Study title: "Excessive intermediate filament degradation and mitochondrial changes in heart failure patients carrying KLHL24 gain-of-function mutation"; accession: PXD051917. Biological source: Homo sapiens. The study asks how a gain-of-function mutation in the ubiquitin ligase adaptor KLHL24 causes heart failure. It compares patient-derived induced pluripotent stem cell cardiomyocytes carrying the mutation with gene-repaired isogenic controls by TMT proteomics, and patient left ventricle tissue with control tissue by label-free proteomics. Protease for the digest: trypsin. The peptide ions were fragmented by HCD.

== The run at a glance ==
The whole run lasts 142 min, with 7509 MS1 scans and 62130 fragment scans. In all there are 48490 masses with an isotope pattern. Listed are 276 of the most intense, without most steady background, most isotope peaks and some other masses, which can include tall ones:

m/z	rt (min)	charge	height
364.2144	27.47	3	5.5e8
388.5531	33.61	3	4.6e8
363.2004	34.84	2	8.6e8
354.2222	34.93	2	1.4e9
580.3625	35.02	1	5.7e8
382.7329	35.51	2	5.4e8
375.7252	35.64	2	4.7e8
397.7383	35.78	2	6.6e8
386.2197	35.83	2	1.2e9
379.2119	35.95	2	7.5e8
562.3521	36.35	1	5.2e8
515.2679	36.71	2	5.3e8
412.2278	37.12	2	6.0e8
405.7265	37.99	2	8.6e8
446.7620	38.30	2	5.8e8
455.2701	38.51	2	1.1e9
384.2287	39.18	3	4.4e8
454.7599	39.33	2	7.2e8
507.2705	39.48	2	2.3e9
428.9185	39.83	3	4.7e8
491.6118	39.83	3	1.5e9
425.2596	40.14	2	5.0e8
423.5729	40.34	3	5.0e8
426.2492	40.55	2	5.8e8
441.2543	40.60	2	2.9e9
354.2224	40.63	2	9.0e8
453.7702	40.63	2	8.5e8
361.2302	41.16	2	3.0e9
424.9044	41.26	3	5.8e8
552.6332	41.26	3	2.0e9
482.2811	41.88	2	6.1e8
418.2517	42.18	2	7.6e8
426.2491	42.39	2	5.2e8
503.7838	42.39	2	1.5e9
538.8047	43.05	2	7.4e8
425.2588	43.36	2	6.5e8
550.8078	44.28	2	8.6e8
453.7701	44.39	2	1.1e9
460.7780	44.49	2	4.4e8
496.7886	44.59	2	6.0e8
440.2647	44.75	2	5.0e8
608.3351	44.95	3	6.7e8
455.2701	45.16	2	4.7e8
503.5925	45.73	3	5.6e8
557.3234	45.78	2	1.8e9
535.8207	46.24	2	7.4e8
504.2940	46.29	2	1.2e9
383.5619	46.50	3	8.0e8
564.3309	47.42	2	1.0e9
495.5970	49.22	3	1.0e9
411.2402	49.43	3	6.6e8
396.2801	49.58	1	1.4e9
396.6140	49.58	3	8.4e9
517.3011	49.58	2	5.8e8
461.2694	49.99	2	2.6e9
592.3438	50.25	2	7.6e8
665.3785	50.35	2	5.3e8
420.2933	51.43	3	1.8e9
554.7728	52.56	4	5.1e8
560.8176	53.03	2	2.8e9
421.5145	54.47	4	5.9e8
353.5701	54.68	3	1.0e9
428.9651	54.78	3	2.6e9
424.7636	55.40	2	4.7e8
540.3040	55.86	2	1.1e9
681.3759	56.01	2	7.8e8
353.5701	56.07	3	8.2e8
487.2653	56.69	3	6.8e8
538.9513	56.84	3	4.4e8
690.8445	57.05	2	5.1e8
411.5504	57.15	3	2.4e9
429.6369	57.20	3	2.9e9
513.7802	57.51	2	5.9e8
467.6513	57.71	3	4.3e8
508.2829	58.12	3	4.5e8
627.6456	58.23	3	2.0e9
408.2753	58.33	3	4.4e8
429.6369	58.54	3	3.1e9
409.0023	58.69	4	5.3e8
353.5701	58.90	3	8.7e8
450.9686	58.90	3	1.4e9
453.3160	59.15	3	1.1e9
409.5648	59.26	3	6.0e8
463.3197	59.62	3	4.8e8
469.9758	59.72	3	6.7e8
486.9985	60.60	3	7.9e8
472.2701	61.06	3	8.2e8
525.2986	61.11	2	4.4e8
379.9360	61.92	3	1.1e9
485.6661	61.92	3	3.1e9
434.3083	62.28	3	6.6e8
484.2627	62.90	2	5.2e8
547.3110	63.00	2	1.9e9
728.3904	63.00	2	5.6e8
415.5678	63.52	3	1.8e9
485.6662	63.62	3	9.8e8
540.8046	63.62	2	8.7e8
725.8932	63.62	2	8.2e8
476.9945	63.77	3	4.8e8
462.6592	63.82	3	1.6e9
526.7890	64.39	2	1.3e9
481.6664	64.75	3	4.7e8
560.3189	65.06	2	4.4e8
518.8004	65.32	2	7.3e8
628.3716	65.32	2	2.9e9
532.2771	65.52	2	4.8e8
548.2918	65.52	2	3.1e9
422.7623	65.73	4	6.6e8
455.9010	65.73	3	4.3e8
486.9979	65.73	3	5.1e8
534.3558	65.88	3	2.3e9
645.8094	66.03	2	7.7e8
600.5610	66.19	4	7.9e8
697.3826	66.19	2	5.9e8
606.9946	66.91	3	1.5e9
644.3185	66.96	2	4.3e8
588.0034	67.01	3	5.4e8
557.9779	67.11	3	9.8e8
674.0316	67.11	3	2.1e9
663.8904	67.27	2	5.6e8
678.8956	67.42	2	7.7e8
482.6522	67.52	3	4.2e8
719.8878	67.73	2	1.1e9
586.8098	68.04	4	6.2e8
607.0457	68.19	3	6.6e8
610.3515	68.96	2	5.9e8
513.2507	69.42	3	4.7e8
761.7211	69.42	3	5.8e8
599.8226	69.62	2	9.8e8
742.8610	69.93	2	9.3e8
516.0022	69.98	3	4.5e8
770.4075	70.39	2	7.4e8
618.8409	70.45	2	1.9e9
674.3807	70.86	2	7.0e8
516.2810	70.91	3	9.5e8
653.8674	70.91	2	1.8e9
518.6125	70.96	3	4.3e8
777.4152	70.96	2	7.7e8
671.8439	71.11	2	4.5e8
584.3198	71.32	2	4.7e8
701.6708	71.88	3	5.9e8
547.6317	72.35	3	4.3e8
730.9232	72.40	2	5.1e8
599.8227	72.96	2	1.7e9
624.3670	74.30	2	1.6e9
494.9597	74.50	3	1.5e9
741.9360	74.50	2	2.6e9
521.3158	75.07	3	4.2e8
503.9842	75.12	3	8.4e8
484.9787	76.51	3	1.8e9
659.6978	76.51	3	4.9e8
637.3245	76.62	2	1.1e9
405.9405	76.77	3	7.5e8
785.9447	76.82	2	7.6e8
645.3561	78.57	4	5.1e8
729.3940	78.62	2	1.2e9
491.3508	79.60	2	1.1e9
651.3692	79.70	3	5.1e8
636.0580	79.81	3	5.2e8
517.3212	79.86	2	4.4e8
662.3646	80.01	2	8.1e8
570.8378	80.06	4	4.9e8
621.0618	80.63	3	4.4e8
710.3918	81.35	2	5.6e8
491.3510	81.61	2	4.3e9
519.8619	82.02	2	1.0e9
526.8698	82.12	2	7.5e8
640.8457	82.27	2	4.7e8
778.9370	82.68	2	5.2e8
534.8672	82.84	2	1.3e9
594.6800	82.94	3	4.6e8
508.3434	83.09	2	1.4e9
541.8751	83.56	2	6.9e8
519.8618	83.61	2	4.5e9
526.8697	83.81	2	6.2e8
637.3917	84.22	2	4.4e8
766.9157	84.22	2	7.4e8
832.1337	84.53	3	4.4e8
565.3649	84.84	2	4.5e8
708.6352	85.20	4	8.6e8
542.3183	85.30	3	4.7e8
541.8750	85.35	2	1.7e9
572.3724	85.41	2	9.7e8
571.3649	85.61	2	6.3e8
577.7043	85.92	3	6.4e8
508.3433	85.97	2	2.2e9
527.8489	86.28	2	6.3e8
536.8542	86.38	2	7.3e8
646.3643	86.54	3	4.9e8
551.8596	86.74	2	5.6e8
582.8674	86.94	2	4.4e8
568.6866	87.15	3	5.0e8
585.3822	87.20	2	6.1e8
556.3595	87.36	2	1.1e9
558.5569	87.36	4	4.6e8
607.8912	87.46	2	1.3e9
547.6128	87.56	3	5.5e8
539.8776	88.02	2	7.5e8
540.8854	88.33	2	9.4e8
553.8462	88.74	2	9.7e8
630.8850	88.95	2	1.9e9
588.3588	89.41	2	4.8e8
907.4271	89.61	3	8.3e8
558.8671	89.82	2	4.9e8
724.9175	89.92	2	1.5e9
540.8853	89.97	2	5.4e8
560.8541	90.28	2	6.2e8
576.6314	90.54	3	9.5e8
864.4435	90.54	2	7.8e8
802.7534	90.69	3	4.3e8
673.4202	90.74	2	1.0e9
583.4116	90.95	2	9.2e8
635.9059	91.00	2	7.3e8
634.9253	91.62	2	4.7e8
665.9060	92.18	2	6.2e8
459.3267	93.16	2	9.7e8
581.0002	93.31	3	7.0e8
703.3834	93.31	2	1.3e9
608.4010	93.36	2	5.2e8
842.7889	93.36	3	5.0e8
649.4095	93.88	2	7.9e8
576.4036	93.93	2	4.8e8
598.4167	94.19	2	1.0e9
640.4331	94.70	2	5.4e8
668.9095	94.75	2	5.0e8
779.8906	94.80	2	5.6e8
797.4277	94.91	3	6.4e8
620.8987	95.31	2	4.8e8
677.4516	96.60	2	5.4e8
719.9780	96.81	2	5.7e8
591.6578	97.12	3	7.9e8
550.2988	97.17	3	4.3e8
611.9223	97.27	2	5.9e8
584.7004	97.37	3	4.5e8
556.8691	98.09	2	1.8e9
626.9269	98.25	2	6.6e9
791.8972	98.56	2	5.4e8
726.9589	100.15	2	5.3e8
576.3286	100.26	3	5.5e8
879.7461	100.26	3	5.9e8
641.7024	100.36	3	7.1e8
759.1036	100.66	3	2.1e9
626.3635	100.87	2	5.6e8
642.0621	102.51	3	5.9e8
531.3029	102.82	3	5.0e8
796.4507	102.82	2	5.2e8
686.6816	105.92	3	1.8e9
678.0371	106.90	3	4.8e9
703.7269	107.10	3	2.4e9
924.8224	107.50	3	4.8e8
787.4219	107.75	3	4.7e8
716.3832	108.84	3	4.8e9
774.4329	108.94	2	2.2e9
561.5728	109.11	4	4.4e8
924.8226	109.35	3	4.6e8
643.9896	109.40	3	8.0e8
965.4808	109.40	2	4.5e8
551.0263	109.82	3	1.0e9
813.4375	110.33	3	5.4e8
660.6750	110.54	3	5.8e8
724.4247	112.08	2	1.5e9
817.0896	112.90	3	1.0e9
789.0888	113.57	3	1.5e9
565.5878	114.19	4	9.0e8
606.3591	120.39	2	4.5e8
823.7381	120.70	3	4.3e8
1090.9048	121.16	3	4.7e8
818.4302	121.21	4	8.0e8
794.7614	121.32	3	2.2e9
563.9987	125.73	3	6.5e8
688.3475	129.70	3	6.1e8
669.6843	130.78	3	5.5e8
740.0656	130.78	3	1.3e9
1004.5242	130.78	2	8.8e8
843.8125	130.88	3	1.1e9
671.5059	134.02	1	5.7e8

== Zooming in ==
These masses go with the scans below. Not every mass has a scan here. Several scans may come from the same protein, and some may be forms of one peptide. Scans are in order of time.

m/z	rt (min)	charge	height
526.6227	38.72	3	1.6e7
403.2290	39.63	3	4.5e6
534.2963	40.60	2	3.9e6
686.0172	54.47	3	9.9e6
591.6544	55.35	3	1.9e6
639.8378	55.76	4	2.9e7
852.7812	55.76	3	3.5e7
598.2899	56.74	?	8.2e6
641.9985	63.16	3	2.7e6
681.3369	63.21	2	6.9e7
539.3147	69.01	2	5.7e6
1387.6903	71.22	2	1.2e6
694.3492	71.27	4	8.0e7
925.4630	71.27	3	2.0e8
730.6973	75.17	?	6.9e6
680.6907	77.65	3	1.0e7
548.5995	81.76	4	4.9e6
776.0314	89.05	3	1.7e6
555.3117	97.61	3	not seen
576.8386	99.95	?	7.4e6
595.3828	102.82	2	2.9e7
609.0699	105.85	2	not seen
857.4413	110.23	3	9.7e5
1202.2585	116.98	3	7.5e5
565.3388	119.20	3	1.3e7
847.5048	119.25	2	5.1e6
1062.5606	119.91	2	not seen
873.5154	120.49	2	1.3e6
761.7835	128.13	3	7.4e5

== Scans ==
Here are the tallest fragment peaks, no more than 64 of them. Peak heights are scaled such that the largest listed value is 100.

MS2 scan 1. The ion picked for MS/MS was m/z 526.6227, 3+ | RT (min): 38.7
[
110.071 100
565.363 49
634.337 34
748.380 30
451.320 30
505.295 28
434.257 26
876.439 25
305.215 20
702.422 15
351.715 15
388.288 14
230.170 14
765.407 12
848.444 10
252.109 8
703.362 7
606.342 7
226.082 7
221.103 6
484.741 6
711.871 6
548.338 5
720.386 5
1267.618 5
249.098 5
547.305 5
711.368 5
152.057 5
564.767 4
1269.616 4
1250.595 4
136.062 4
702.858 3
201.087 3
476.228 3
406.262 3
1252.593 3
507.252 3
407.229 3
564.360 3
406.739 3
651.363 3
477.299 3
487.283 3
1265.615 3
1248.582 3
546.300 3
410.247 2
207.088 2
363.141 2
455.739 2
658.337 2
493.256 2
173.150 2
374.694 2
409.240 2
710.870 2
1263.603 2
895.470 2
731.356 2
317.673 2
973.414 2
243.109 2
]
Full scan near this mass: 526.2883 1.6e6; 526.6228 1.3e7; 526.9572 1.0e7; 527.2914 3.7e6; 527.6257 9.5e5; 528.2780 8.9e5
Ranked matches:
1. (tmtpro)-EAENQHNK(tmtpro) (very high)
Interpreted peaks: 451.320 (y1), 565.363 (y2), 702.422 (y3), 351.715 (y3++), 434.257 (b1), 505.295 (b2), 634.337 (b3), 748.380 (b4), 876.439 (b5), 507.252 (b6++), 548.338 (y2-NH3), 407.229 (y4-NH3++), 487.283 (b2-H2O), 731.356 (b4-NH3), 406.262 (a1), 477.299 (a2), 606.342 (a3), 720.386 (a4), 848.444 (a5), 201.087 (internal AE), 243.109 (internal NQ), 252.109 (internal HN), 110.071 (imm. H), 305.215 (intact tag)

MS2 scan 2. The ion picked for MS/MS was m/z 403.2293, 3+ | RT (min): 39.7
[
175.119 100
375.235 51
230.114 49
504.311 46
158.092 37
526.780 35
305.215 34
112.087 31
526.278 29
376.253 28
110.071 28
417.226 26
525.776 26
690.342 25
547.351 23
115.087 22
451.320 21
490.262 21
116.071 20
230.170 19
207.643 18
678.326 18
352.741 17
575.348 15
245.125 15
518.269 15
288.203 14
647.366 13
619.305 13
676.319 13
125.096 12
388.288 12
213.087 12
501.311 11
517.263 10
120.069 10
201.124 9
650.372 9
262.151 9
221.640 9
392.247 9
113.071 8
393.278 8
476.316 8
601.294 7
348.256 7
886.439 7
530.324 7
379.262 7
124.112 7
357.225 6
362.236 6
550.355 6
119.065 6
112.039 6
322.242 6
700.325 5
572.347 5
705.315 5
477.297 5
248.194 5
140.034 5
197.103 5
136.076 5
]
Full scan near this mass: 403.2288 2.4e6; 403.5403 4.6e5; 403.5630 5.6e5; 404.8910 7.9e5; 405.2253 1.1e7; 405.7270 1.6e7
Ranked matches:
1. (tmtpro)-GRAEDLSR (very high)
Interpreted peaks: 175.119 (y1), 262.151 (y2), 375.235 (y3), 490.262 (y4), 619.305 (y5), 690.342 (y6), 362.236 (b1), 417.226 (b5++), 158.092 (y1-NH3), 245.125 (y2-NH3), 357.225 (y3-H2O), 601.294 (y5-H2O), 501.311 (b2-NH3), 572.347 (b3-NH3), 112.087 (imm. R-NH3), 305.215 (intact tag)

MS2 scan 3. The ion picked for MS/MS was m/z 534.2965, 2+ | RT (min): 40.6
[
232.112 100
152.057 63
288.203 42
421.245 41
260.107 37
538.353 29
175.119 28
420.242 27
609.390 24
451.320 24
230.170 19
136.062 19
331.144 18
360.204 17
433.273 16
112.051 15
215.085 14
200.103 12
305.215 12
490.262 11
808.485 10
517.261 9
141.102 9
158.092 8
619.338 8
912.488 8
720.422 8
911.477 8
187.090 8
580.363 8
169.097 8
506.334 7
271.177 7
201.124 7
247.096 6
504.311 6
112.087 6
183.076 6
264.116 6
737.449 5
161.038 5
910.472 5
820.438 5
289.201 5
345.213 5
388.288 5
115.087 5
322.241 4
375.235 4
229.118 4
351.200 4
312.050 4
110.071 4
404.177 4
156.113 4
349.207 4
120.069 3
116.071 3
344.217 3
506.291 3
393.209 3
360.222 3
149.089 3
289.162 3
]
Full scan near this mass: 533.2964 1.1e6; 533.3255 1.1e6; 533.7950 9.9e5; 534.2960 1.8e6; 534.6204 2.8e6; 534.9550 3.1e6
Ranked matches:
1. C(cam)VAQASK(tmtpro) (very high)
Interpreted peaks: 451.320 (y1), 538.353 (y2), 609.390 (y3), 737.449 (y4), 808.485 (y5), 260.107 (b2), 331.144 (b3), 720.422 (y4-NH3), 360.222 (y4-H2O++), 232.112 (a2), 305.215 (intact tag)

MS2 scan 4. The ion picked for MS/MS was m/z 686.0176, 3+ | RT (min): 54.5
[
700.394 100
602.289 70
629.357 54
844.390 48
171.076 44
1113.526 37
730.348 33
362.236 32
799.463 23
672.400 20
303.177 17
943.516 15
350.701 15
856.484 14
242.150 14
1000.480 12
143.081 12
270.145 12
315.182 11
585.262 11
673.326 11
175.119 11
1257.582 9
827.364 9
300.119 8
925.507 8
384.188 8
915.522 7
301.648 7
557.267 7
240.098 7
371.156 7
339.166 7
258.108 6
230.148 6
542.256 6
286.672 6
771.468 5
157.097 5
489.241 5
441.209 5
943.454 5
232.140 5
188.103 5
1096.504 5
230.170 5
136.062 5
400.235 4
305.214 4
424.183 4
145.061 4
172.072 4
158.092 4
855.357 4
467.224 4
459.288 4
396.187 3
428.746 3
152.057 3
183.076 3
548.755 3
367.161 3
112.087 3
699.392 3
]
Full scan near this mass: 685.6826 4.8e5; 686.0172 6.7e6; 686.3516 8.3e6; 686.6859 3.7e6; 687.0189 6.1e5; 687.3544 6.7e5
Ranked matches:
1. (tmtpro)-GPP(ox)GAVGSP(ox)GVNGAP(ox)GEAGR (moderate)
Interpreted peaks: 175.119 (y1), 232.140 (y2), 303.177 (y3), 489.241 (y5), 602.289 (y6), 301.648 (y6++), 673.326 (y7), 730.348 (y8), 844.390 (y9), 943.454 (y10), 1000.480 (y11), 1113.526 (y12), 557.267 (y12++), 1257.582 (y14), 362.236 (b1), 459.288 (b2), 629.357 (b4), 700.394 (b5), 799.463 (b6), 856.484 (b7), 943.516 (b8), 158.092 (y1-NH3), 585.262 (y6-NH3), 827.364 (y9-NH3), 1096.504 (y12-NH3), 548.755 (y12-NH3++), 925.507 (b8-H2O), 672.400 (a5), 771.468 (a6), 915.522 (a8), 143.081 (internal P(ox)G-CO), 145.061 (internal GS), 157.097 (internal VG), 171.076 (internal P(ox)G), 172.072 (internal NG), 240.098 (internal GSP(ox)-H2O), 258.108 (internal GSP(ox)), 270.145 (internal P(ox)GV), 300.119 (internal P(ox)GE), 339.166 (internal PP(ox)GA), 371.156 (internal AP(ox)GE), 384.188 (internal P(ox)GVN), 441.209 (internal P(ox)GVNG), 112.087 (imm. R-NH3), 305.214 (intact tag)

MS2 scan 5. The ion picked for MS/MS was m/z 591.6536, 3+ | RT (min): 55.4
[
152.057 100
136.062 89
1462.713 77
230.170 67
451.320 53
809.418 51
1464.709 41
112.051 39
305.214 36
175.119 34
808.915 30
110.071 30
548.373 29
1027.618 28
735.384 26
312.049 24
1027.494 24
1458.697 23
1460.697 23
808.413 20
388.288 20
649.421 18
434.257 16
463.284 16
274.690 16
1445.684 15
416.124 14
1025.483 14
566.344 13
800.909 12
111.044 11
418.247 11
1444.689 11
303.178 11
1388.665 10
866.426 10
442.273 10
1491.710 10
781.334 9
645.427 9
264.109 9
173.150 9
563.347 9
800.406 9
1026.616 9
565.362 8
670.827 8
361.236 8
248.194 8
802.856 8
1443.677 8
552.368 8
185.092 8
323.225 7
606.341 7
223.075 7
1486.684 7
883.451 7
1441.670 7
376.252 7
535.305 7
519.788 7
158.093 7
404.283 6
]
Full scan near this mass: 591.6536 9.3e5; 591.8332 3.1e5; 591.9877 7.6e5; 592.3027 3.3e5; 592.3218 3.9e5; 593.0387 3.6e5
Ranked matches:
1. (tmtpro)-ETAEMADRNK(tmtpro) (high)
Interpreted peaks: 451.320 (y1), 565.362 (y2), 361.236 (y3++), 519.788 (y6++), 434.257 (b1), 535.305 (b2), 606.341 (b3), 735.384 (b4), 866.426 (b5), 305.214 (intact tag)

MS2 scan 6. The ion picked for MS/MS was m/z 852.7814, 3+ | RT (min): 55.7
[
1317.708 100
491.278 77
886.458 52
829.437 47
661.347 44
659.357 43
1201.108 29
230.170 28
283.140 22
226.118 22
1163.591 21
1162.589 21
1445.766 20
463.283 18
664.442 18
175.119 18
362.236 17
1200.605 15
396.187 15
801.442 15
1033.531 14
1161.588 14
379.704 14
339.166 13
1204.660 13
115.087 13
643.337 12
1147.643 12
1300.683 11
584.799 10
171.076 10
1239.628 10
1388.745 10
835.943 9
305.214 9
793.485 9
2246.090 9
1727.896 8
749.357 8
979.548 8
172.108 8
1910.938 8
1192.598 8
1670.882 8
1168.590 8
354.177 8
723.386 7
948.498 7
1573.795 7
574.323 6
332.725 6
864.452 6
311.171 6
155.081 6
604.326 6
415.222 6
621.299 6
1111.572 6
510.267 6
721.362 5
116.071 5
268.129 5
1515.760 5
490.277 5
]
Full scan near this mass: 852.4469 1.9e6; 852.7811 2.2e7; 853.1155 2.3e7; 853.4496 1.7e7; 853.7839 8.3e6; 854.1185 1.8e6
Ranked matches:
1. (tmtpro)-GEPGSAGPQGPPGPSGEEGK(tmtpro)R (high)
Interpreted peaks: 175.119 (y1), 664.442 (y3), 332.725 (y3++), 793.485 (y4), 979.548 (y6), 490.277 (y6++), 1317.708 (y10), 659.357 (y10++), 1033.531 (y19++), 362.236 (b1), 491.278 (b2), 1239.628 (b11), 1300.683 (y10-NH3), 463.283 (a2), 226.118 (internal AGP), 283.140 (internal GPQ), 339.166 (internal PGPS), 354.177 (internal AGPQ), 396.187 (internal PGPSG), 305.214 (intact tag)

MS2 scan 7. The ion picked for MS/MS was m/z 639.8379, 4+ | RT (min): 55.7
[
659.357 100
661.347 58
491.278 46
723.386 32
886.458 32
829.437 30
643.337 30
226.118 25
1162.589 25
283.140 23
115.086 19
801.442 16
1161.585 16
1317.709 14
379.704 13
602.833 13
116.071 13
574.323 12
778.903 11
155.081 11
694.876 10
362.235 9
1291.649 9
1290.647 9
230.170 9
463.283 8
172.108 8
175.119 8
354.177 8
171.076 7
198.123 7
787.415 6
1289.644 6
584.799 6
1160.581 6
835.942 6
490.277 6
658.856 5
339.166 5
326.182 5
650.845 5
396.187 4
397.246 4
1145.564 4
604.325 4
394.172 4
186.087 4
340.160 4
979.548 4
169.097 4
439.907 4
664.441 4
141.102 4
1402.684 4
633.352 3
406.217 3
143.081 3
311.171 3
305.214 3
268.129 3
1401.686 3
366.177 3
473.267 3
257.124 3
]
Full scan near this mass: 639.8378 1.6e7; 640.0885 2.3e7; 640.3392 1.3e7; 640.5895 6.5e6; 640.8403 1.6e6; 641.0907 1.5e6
The same neutral mass as scan 6, at another charge and at about the same time. The peaks in common include scan 6's b1, b2, y1, y3, y6, y6++, y10 and y10++.
Ranked matches:
1. (tmtpro)-GEPGSAGPQGPPGPSGEEGK(tmtpro)R (high)
Interpreted peaks: 175.119 (y1), 664.441 (y3), 397.246 (y4++), 979.548 (y6), 490.277 (y6++), 1317.709 (y10), 659.357 (y10++), 439.907 (y10+++), 362.235 (b1), 491.278 (b2), 650.845 (y10-NH3++), 473.267 (b2-H2O), 463.283 (a2), 226.118 (internal AGP), 283.140 (internal GPQ), 339.166 (internal PGPS), 340.160 (internal GPQG), 354.177 (internal AGPQ), 396.187 (internal PGPSG), 305.214 (intact tag)

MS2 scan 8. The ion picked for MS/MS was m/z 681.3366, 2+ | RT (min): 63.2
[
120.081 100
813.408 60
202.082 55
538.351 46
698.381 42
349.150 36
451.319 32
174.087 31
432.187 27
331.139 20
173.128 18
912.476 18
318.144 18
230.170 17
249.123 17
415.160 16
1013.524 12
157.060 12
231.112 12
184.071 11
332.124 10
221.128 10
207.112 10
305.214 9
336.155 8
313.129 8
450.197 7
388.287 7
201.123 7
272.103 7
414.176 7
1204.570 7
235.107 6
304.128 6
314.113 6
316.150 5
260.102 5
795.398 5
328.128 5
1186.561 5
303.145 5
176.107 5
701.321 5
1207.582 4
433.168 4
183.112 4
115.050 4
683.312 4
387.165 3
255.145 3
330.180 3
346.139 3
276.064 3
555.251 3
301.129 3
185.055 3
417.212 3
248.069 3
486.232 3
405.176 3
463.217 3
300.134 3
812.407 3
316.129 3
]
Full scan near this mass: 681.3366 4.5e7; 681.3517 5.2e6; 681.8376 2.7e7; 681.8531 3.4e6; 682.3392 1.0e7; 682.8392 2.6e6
Ranked matches:
1. NSFTVDC(cam)SK(tmtpro) (very high)
Interpreted peaks: 451.319 (y1), 538.351 (y2), 698.381 (y3), 813.408 (y4), 912.476 (y5), 1013.524 (y6), 202.082 (b2), 349.150 (b3), 450.197 (b4), 795.398 (y4-H2O), 184.071 (b2-H2O), 185.055 (b2-NH3), 331.139 (b3-H2O), 332.124 (b3-NH3), 432.187 (b4-H2O), 433.168 (b4-NH3), 174.087 (a2), 173.128 (internal TV-CO), 183.112 (internal TV-H2O), 201.123 (internal TV), 207.112 (internal SF-CO), 221.128 (internal FT-CO), 231.112 (internal FT-H2O), 235.107 (internal SF), 248.069 (internal C(cam)S), 249.123 (internal FT), 276.064 (internal DC(cam)), 316.150 (internal TVD), 318.144 (internal SFT-H2O), 336.155 (internal SFT), 463.217 (internal FTVD), 120.081 (imm. F), 305.214 (intact tag)

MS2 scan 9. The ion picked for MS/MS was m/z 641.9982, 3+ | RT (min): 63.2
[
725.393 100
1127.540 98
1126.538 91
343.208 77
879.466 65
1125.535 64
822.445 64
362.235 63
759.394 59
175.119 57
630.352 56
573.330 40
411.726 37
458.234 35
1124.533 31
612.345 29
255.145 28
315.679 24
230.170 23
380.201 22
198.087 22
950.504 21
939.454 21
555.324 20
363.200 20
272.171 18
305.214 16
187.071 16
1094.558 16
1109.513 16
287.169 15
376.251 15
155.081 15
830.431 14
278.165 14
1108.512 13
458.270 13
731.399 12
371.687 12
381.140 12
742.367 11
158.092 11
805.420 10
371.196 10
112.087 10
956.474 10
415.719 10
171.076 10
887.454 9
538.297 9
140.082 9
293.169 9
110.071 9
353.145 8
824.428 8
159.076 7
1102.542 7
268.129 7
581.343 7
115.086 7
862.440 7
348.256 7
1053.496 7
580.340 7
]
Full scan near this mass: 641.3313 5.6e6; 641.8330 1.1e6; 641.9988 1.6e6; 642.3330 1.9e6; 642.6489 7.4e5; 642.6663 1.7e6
Ranked matches:
1. (tmtpro)-GPNGEAGSAGPP(ox)GPP(ox)GLR (moderate)
Interpreted peaks: 175.119 (y1), 458.270 (y4), 555.324 (y5), 278.165 (y5++), 612.345 (y6), 725.393 (y7), 363.200 (y7++), 822.445 (y8), 411.726 (y8++), 879.466 (y9), 950.504 (y10), 1094.558 (y12), 362.235 (b1), 573.330 (b3), 630.352 (b4), 759.394 (b5), 830.431 (b6), 887.454 (b7), 1102.542 (b10), 158.092 (y1-NH3), 538.297 (y5-NH3), 805.420 (y8-NH3), 862.440 (y9-NH3), 742.367 (b5-NH3), 956.474 (b8-H2O), 731.399 (a5), 155.081 (internal GP), 159.076 (internal SA), 171.076 (internal P(ox)G), 187.071 (internal GE), 268.129 (internal GPP(ox)), 112.087 (imm. R-NH3), 305.214 (intact tag)

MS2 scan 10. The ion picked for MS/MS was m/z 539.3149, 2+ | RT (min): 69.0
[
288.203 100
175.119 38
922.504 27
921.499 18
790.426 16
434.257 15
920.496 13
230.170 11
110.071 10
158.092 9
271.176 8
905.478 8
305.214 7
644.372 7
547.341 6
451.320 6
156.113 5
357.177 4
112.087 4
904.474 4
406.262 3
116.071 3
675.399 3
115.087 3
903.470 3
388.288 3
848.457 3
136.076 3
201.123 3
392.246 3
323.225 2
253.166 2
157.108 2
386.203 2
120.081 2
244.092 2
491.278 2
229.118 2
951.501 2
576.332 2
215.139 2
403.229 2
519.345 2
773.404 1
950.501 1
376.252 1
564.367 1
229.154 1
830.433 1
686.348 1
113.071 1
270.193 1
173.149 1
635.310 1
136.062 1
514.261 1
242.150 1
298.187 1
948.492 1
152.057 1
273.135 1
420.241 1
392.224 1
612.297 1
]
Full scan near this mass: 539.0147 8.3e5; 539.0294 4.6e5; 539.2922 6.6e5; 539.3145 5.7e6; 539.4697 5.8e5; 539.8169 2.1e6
Ranked matches:
1. (tmtpro)-EAGLDLR (moderate)
Interpreted peaks: 175.119 (y1), 288.203 (y2), 403.229 (y3), 644.372 (y6), 434.257 (b1), 675.399 (b4), 790.426 (b5), 157.108 (y1-H2O), 158.092 (y1-NH3), 270.193 (y2-H2O), 271.176 (y2-NH3), 386.203 (y3-NH3), 406.262 (a1), 201.123 (internal LD-CO), 229.118 (internal LD), 242.150 (internal AGL), 357.177 (internal AGLD), 112.087 (imm. R-NH3), 305.214 (intact tag)

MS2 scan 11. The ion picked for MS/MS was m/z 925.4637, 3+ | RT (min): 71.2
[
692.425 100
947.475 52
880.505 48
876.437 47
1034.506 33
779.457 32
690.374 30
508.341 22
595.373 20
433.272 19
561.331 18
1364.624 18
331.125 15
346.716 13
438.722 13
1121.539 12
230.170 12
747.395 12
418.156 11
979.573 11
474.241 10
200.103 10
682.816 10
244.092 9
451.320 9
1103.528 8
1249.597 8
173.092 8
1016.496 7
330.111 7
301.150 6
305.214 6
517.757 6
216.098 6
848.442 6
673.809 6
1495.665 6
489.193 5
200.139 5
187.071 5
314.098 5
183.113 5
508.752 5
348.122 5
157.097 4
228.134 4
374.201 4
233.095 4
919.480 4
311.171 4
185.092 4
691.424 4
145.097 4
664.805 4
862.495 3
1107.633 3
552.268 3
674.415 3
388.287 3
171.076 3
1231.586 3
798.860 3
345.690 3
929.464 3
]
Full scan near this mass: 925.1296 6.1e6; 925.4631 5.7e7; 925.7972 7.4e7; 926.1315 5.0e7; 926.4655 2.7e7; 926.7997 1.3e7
Ranked matches:
1. (tmtpro)-QQEGEASSQDMTAQVTSPSGK(tmtpro) (very high)
Interpreted peaks: 451.320 (y1), 508.341 (y2), 595.373 (y3), 692.425 (y4), 346.716 (y4++), 779.457 (y5), 880.505 (y6), 979.573 (y7), 1107.633 (y8), 433.272 (b1), 561.331 (b2), 690.374 (b3), 747.395 (b4), 876.437 (b5), 947.475 (b6), 1034.506 (b7), 1121.539 (b8), 1249.597 (b9), 1364.624 (b10), 1495.665 (b11), 674.415 (y4-H2O), 862.495 (y6-H2O), 929.464 (b6-H2O), 1016.496 (b7-H2O), 1103.528 (b8-H2O), 1231.586 (b9-H2O), 848.442 (a5), 919.480 (a6), 145.097 (internal TA-CO), 157.097 (internal SP-CO), 173.092 (internal TA), 185.092 (internal SP), 187.071 (internal EG), 200.103 (internal AQ), 200.139 (internal QV-CO), 216.098 (internal SQ), 228.134 (internal QV), 233.095 (internal MT), 244.092 (internal QD), 301.150 (internal TAQ), 330.111 (internal DMT-H2O), 331.125 (internal SQD), 348.122 (internal DMT), 418.156 (internal SSQD), 305.214 (intact tag)

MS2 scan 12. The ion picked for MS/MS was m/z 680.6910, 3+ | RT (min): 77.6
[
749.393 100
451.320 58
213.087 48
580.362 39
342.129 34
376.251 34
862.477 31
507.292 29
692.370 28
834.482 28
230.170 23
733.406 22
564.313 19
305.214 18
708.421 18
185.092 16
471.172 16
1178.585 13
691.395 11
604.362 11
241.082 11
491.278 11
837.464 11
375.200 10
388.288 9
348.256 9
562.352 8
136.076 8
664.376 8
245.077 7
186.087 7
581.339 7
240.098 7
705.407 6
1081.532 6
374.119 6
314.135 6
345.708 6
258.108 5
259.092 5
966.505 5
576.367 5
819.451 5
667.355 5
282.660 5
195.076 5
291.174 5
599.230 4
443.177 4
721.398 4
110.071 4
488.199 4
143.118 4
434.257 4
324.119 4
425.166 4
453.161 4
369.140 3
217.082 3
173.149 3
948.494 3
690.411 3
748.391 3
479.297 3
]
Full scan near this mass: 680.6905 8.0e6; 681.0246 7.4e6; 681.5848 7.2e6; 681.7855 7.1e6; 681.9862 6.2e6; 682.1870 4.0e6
Ranked matches:
1. (tmtpro)-AMGQGLPDEEQEK(tmtpro) (very high)
Interpreted peaks: 451.320 (y1), 580.362 (y2), 708.421 (y3), 837.464 (y4), 966.505 (y5), 1081.532 (y6), 1178.585 (y7), 376.251 (b1), 507.292 (b2), 564.313 (b3), 692.370 (b4), 749.393 (b5), 862.477 (b6), 562.352 (y2-H2O), 690.411 (y3-H2O), 691.395 (y3-NH3), 345.708 (y3-H2O++), 819.451 (y4-H2O), 948.494 (y5-H2O), 348.256 (a1), 479.297 (a2), 664.376 (a4), 721.398 (a5), 834.482 (a6), 185.092 (internal PD-CO), 186.087 (internal GQ), 213.087 (internal PD), 217.082 (internal DE-CO), 240.098 (internal EQ-H2O), 241.082 (internal EE-H2O), 245.077 (internal DE), 258.108 (internal EQ), 259.092 (internal EE), 324.119 (internal PDE-H2O), 342.129 (internal PDE), 374.119 (internal DEE), 471.172 (internal PDEE), 599.230 (internal PDEEQ), 305.214 (intact tag)

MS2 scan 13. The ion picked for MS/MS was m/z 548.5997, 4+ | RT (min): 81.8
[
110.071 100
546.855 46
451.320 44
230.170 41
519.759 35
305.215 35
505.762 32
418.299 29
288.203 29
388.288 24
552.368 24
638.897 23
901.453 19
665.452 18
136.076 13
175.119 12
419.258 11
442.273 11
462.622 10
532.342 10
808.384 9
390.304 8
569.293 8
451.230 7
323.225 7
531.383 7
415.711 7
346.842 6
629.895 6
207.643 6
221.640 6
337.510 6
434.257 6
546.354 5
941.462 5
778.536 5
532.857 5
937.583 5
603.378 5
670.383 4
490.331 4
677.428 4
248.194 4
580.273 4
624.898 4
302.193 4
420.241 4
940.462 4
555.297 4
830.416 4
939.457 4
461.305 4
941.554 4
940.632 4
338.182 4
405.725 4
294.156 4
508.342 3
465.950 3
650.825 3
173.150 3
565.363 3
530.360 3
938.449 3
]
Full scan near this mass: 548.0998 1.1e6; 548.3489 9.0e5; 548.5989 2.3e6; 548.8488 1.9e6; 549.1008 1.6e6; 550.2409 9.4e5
Ranked matches:
1. (tmtpro)-NIAGK(tmtpro)PSHLLTK(tmtpro) (very high)
Interpreted peaks: 451.320 (y1), 552.368 (y2), 665.452 (y3), 778.536 (y4), 419.258 (b1), 532.342 (b2), 603.378 (b3), 546.855 (b5++), 638.897 (b7++), 629.895 (b7-H2O++), 338.182 (internal SHL), 110.071 (imm. H), 305.215 (intact tag)

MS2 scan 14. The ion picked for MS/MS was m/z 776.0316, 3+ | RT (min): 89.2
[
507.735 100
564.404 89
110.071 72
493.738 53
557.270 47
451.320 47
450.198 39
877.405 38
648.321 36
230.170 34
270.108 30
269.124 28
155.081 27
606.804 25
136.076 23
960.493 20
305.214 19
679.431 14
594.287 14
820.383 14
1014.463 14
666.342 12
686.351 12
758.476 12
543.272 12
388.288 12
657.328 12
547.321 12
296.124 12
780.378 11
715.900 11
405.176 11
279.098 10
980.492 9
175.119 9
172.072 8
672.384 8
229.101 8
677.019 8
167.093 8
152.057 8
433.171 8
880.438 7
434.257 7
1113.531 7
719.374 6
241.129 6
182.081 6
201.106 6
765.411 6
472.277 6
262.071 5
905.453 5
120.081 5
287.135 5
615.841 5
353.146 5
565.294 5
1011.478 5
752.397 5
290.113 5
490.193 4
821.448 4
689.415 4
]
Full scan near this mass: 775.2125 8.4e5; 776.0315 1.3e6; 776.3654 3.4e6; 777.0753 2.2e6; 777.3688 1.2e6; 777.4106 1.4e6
Ranked matches:
1. (tmtpro)-EC(cam)PEGHVVTYTPMAPGNY (very high)
Interpreted peaks: 182.081 (y1), 296.124 (y2), 353.146 (y3), 450.198 (y4), 434.257 (b1), 594.287 (b2), 820.383 (b4), 877.405 (b5), 1014.463 (b6), 507.735 (b6++), 1113.531 (b7), 557.270 (b7++), 606.804 (b8++), 657.328 (b9++), 279.098 (y2-NH3), 433.171 (y4-NH3), 648.321 (b9-H2O++), 780.378 (b11-H2O++), 155.081 (internal PG), 172.072 (internal GN), 201.106 (internal PM-CO), 229.101 (internal PM), 269.124 (internal PGN), 110.071 (imm. H), 136.076 (imm. Y), 305.214 (intact tag)

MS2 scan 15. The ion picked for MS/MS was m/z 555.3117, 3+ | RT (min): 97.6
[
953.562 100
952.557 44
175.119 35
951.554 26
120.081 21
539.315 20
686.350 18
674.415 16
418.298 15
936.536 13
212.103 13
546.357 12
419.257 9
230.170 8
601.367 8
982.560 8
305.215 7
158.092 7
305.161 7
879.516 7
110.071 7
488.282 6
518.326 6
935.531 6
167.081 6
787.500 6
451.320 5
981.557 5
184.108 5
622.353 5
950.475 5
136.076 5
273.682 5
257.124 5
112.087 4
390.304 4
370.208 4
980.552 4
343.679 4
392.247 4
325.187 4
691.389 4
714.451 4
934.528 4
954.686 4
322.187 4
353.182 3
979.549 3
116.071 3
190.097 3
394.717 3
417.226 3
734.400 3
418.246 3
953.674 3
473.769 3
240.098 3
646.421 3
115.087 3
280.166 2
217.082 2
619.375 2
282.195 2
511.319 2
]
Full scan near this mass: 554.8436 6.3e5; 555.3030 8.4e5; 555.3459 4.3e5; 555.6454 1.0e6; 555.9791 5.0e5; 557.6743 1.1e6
Ranked matches:
1. (tmtpro)-NVTDTDILALER (very high)
Interpreted peaks: 175.119 (y1), 488.282 (y4), 601.367 (y5), 714.451 (y6), 419.257 (b1), 518.326 (b2), 619.375 (b3), 734.400 (b4), 950.475 (b6), 158.092 (y1-NH3), 112.087 (imm. R-NH3), 305.215 (intact tag)

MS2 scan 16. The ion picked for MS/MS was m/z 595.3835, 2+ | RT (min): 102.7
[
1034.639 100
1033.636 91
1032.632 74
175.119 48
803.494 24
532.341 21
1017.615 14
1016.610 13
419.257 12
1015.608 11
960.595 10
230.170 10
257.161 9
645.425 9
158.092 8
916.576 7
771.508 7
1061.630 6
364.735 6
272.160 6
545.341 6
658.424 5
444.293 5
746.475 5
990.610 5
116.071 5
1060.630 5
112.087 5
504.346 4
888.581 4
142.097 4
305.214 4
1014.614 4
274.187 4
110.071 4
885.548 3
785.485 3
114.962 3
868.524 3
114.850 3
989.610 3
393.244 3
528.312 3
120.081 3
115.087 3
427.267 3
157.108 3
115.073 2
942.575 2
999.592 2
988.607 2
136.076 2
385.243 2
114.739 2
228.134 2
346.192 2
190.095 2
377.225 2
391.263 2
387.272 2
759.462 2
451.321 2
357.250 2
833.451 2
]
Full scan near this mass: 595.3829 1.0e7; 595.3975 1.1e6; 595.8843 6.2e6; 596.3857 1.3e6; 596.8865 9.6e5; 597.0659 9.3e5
Ranked matches:
1. (tmtpro)-NLLTGLVR (very high)
Interpreted peaks: 175.119 (y1), 274.187 (y2), 387.272 (y3), 444.293 (y4), 545.341 (y5), 658.424 (y6), 771.508 (y7), 419.257 (b1), 532.341 (b2), 645.425 (b3), 746.475 (b4), 803.494 (b5), 916.576 (b6), 157.108 (y1-H2O), 158.092 (y1-NH3), 257.161 (y2-NH3), 427.267 (y4-NH3), 528.312 (y5-NH3), 785.485 (b5-H2O), 391.263 (a1), 504.346 (a2), 888.581 (a6), 272.160 (internal LTG), 385.243 (internal LLTG), 112.087 (imm. R-NH3), 305.214 (intact tag)

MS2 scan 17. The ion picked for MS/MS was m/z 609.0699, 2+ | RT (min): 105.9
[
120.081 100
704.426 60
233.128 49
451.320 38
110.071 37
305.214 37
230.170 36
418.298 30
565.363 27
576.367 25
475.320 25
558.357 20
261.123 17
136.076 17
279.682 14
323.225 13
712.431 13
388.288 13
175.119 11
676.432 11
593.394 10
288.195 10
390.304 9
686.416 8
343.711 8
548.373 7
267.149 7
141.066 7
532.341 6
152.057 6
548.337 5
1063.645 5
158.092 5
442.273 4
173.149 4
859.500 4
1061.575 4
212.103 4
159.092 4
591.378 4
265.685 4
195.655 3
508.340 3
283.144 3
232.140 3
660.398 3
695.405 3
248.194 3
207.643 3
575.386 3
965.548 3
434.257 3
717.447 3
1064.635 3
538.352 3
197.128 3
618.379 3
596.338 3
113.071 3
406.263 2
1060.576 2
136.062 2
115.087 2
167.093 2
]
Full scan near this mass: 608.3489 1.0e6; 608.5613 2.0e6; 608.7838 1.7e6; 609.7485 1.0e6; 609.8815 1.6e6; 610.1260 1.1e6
Ranked matches: not identified

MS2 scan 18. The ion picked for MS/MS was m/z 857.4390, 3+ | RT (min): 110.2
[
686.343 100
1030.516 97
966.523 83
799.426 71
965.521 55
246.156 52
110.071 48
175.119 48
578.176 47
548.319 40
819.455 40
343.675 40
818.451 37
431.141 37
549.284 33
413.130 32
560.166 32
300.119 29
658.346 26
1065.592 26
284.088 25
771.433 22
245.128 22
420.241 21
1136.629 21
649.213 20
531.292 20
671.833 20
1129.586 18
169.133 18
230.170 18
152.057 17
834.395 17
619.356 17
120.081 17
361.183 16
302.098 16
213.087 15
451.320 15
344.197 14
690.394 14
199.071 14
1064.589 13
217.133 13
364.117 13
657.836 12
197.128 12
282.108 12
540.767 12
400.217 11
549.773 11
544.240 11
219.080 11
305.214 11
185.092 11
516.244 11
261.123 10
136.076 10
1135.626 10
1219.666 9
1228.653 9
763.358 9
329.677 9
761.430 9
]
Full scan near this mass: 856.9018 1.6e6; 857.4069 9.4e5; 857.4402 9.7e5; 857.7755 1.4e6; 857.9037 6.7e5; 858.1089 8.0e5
Ranked matches:
1. (tmtpro)-DEHIPDSPFVVPVASLSDDAR (very high)
Interpreted peaks: 175.119 (y1), 246.156 (y2), 361.183 (y3), 763.358 (y7), 834.395 (y8), 1030.516 (y10), 1129.586 (y11), 1228.653 (y12), 420.241 (b1), 549.284 (b2), 686.343 (b3), 343.675 (b3++), 799.426 (b4), 400.217 (b4++), 549.773 (b7++), 671.833 (b9++), 540.767 (b7-H2O++), 658.346 (a3), 771.433 (a4), 169.133 (internal VP-CO), 185.092 (internal SP), 197.128 (internal VP), 213.087 (internal PD), 217.133 (internal PF-CO), 245.128 (internal PF), 282.108 (internal PDS-H2O), 300.119 (internal PDS), 302.098 (internal DDA), 344.197 (internal PFV), 544.240 (internal PDSPF), 110.071 (imm. H), 120.081 (imm. F), 305.214 (intact tag)

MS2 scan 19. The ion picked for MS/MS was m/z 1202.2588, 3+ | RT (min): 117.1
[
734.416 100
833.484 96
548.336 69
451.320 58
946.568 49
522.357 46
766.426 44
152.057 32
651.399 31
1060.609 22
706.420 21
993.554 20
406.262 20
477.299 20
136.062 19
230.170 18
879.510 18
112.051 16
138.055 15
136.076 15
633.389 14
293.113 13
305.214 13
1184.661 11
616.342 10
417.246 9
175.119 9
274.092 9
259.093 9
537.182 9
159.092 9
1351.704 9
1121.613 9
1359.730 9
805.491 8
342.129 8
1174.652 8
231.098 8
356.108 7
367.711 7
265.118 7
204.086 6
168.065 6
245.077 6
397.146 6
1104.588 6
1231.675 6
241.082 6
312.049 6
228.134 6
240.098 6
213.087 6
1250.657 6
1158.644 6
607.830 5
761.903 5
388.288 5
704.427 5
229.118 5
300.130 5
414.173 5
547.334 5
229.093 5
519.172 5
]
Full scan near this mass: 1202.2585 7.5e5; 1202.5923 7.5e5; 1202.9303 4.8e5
Ranked matches: no confident match

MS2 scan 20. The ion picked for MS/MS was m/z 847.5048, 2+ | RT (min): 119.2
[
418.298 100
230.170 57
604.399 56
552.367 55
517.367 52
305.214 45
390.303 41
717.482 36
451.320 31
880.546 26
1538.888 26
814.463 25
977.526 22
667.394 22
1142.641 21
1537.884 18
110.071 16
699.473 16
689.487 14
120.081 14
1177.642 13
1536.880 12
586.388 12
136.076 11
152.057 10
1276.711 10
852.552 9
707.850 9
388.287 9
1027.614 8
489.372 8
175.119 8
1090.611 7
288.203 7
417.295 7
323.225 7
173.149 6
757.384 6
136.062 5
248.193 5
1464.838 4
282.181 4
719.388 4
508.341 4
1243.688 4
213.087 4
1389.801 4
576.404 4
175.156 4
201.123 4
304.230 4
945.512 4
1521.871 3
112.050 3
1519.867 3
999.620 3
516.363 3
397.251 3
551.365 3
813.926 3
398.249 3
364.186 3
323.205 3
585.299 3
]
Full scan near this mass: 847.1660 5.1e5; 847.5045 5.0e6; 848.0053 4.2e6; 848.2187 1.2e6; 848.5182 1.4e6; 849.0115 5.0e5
Ranked matches:
1. (tmtpro)-LVSLYFDTK(tmtpro) (very high)
Interpreted peaks: 451.320 (y1), 552.367 (y2), 667.394 (y3), 814.463 (y4), 977.526 (y5), 1090.611 (y6), 1177.642 (y7), 1276.711 (y8), 418.298 (b1), 517.367 (b2), 604.399 (b3), 717.482 (b4), 880.546 (b5), 1027.614 (b6), 1142.641 (b7), 1243.688 (b8), 586.388 (b3-H2O), 699.473 (b4-H2O), 390.303 (a1), 489.372 (a2), 576.404 (a3), 689.487 (a4), 852.552 (a5), 999.620 (a6), 201.123 (internal SL), 364.186 (internal SLY), 120.081 (imm. F), 136.076 (imm. Y), 305.214 (intact tag)

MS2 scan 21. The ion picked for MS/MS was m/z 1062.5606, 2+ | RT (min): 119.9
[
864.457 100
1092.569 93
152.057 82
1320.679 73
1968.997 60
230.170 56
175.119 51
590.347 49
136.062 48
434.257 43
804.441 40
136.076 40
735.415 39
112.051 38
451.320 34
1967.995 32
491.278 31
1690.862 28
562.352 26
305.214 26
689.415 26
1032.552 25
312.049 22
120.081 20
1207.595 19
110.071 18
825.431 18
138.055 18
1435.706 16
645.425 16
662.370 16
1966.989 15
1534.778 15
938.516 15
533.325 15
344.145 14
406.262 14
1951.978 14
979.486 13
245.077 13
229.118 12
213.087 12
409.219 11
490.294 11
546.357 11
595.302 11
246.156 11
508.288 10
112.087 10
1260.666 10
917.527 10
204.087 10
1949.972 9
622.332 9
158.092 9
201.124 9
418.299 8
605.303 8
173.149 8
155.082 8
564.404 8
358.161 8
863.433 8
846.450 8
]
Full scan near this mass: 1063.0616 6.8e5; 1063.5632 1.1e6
Ranked matches:
1. (tmtpro)-EGVVDLDLDELNVYAR (very high)
Interpreted peaks: 175.119 (y1), 246.156 (y2), 409.219 (y3), 508.288 (y4), 622.332 (y5), 735.415 (y6), 864.457 (y7), 979.486 (y8), 1092.569 (y9), 1207.595 (y10), 1320.679 (y11), 1435.706 (y12), 1534.778 (y13), 1690.862 (y15), 434.257 (b1), 491.278 (b2), 590.347 (b3), 689.415 (b4), 804.441 (b5), 917.527 (b6), 1032.552 (b7), 1260.666 (b9), 158.092 (y1-NH3), 605.303 (y5-NH3), 846.450 (y7-H2O), 406.262 (a1), 562.352 (a3), 201.124 (internal DL-CO), 229.118 (internal DL), 245.077 (internal DE), 344.145 (internal DLD), 358.161 (internal LDE), 112.087 (imm. R-NH3), 136.076 (imm. Y), 305.214 (intact tag)

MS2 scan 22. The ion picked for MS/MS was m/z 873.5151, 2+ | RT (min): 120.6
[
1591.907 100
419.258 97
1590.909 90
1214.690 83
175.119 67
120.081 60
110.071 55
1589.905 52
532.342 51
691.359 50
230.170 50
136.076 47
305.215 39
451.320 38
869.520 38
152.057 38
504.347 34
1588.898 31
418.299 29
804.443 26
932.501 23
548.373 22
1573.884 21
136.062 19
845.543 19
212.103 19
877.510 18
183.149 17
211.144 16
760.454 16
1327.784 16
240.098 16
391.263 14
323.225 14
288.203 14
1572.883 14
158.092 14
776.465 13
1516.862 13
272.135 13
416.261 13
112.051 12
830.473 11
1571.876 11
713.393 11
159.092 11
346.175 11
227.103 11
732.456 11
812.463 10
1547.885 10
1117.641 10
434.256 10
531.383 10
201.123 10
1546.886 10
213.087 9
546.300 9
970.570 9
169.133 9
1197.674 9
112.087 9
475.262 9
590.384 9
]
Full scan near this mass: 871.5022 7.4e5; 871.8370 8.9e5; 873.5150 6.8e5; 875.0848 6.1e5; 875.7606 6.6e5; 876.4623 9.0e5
Ranked matches:
1. (tmtpro)-NLPFTPILASVNR (very high)
Interpreted peaks: 175.119 (y1), 475.262 (y4), 546.300 (y5), 869.520 (y8), 970.570 (y9), 1117.641 (y10), 1214.690 (y11), 1327.784 (y12), 419.258 (b1), 532.342 (b2), 776.465 (b4), 877.510 (b5), 158.092 (y1-NH3), 272.135 (y2-NH3), 1197.674 (y11-NH3), 391.263 (a1), 504.347 (a2), 346.175 (internal PFT), 112.087 (imm. R-NH3), 120.081 (imm. F), 305.215 (intact tag)

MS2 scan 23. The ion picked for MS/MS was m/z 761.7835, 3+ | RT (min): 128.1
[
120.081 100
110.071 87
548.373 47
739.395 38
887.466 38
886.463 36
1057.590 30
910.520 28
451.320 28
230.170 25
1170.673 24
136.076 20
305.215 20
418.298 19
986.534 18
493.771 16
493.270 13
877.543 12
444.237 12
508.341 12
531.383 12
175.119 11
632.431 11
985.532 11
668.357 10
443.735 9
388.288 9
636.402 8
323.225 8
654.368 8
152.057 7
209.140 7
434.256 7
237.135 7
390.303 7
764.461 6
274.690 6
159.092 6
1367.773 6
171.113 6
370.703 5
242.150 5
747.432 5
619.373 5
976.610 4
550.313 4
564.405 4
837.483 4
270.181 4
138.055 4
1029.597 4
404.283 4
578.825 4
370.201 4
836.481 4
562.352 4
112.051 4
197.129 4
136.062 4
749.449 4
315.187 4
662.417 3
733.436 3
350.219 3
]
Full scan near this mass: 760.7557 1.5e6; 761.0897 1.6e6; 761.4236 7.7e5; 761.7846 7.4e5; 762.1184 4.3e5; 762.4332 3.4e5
Ranked matches:
1. (tmtpro)-ILTYDFIHVIQQGK(tmtpro) (very high)
Interpreted peaks: 451.320 (y1), 508.341 (y2), 636.402 (y3), 764.461 (y4), 877.543 (y5), 976.610 (y6), 418.298 (b1), 531.383 (b2), 632.431 (b3), 910.520 (b5), 1057.590 (b6), 1170.673 (b7), 654.368 (b8++), 619.373 (y3-NH3), 747.432 (y4-NH3), 390.303 (a1), 1029.597 (a6), 209.140 (internal HV-CO), 237.135 (internal HV), 242.150 (internal IQ), 350.219 (internal IHV), 110.071 (imm. H), 120.081 (imm. F), 136.076 (imm. Y), 305.215 (intact tag)

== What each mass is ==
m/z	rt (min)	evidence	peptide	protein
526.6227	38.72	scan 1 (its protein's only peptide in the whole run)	(tmtpro)-EAENQHNK(tmtpro)	B4GAT1 (rests on one peptide)
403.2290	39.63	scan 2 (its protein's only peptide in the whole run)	(tmtpro)-GRAEDLSR	MRM3 (rests on one peptide)
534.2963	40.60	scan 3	C(cam)VAQASK(tmtpro)	PSMD11
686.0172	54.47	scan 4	(tmtpro)-GPP(ox)GAVGSP(ox)GVNGAP(ox)GEAGR (uncertain)	COL1A2, if the peptide is right
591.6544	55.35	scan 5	(tmtpro)-ETAEMADRNK(tmtpro)	RAPH1 (or a close relative)
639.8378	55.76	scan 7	(tmtpro)-GEPGSAGPQGPPGPSGEEGK(tmtpro)R	COL1A2
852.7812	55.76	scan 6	(tmtpro)-GEPGSAGPQGPPGPSGEEGK(tmtpro)R	COL1A2
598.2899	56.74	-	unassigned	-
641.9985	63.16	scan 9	(tmtpro)-GPNGEAGSAGPP(ox)GPP(ox)GLR (uncertain)	COL1A2, if the peptide is right
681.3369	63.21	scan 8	NSFTVDC(cam)SK(tmtpro)	FLNC
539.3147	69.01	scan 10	(tmtpro)-EAGLDLR (uncertain)	PIK3CB, if the peptide is right
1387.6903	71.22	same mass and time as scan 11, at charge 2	(tmtpro)-QQEGEASSQDMTAQVTSPSGK(tmtpro)	FLNC
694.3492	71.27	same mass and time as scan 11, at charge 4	(tmtpro)-QQEGEASSQDMTAQVTSPSGK(tmtpro)	FLNC
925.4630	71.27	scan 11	(tmtpro)-QQEGEASSQDMTAQVTSPSGK(tmtpro)	FLNC
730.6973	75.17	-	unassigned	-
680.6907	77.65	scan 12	(tmtpro)-AMGQGLPDEEQEK(tmtpro)	LAS1L
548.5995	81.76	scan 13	(tmtpro)-NIAGK(tmtpro)PSHLLTK(tmtpro)	RAPH1 (or a close relative)
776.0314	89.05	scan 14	(tmtpro)-EC(cam)PEGHVVTYTPMAPGNY	FLNC
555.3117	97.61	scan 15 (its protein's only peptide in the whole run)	(tmtpro)-NVTDTDILALER	GPR89A (rests on one peptide)
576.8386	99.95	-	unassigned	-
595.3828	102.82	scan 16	(tmtpro)-NLLTGLVR	MRPL17
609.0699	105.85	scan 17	unassigned	-
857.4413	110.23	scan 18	(tmtpro)-DEHIPDSPFVVPVASLSDDAR	FLNC
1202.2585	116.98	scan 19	unassigned	-
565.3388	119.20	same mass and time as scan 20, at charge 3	(tmtpro)-LVSLYFDTK(tmtpro)	PSMD11
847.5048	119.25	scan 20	(tmtpro)-LVSLYFDTK(tmtpro)	PSMD11
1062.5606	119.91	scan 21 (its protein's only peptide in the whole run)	(tmtpro)-EGVVDLDLDELNVYAR	MB21D2 (rests on one peptide)
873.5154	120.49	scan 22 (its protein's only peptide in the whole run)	(tmtpro)-NLPFTPILASVNR	SLC44A1 (rests on one peptide)
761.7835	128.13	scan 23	(tmtpro)-ILTYDFIHVIQQGK(tmtpro)	PIK3CB

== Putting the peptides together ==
- Scans 3 and 20: 2 peptides of 26S proteasome non-ATPase regulatory subunit 11 (PSMD11, O00231). These scans cover residues 133-141 and 289-295 of its 422 residues.
- Scans 5 and 13: 2 peptides of Isoform RMO1b of Ras-associated and pleckstrin homology domains-containing protein 1 (RAPH1, Q70E73-4). These scans cover residues 258-269 and 397-406 of its 622 residues. Each could also come from a close relative.
- Scans 8, 11, 14 and 18: 4 peptides of Filamin-C (FLNC, Q14315). These scans cover residues 2240-2260, 2389-2409, 2554-2571 and 2654-2662 of its 2725 residues.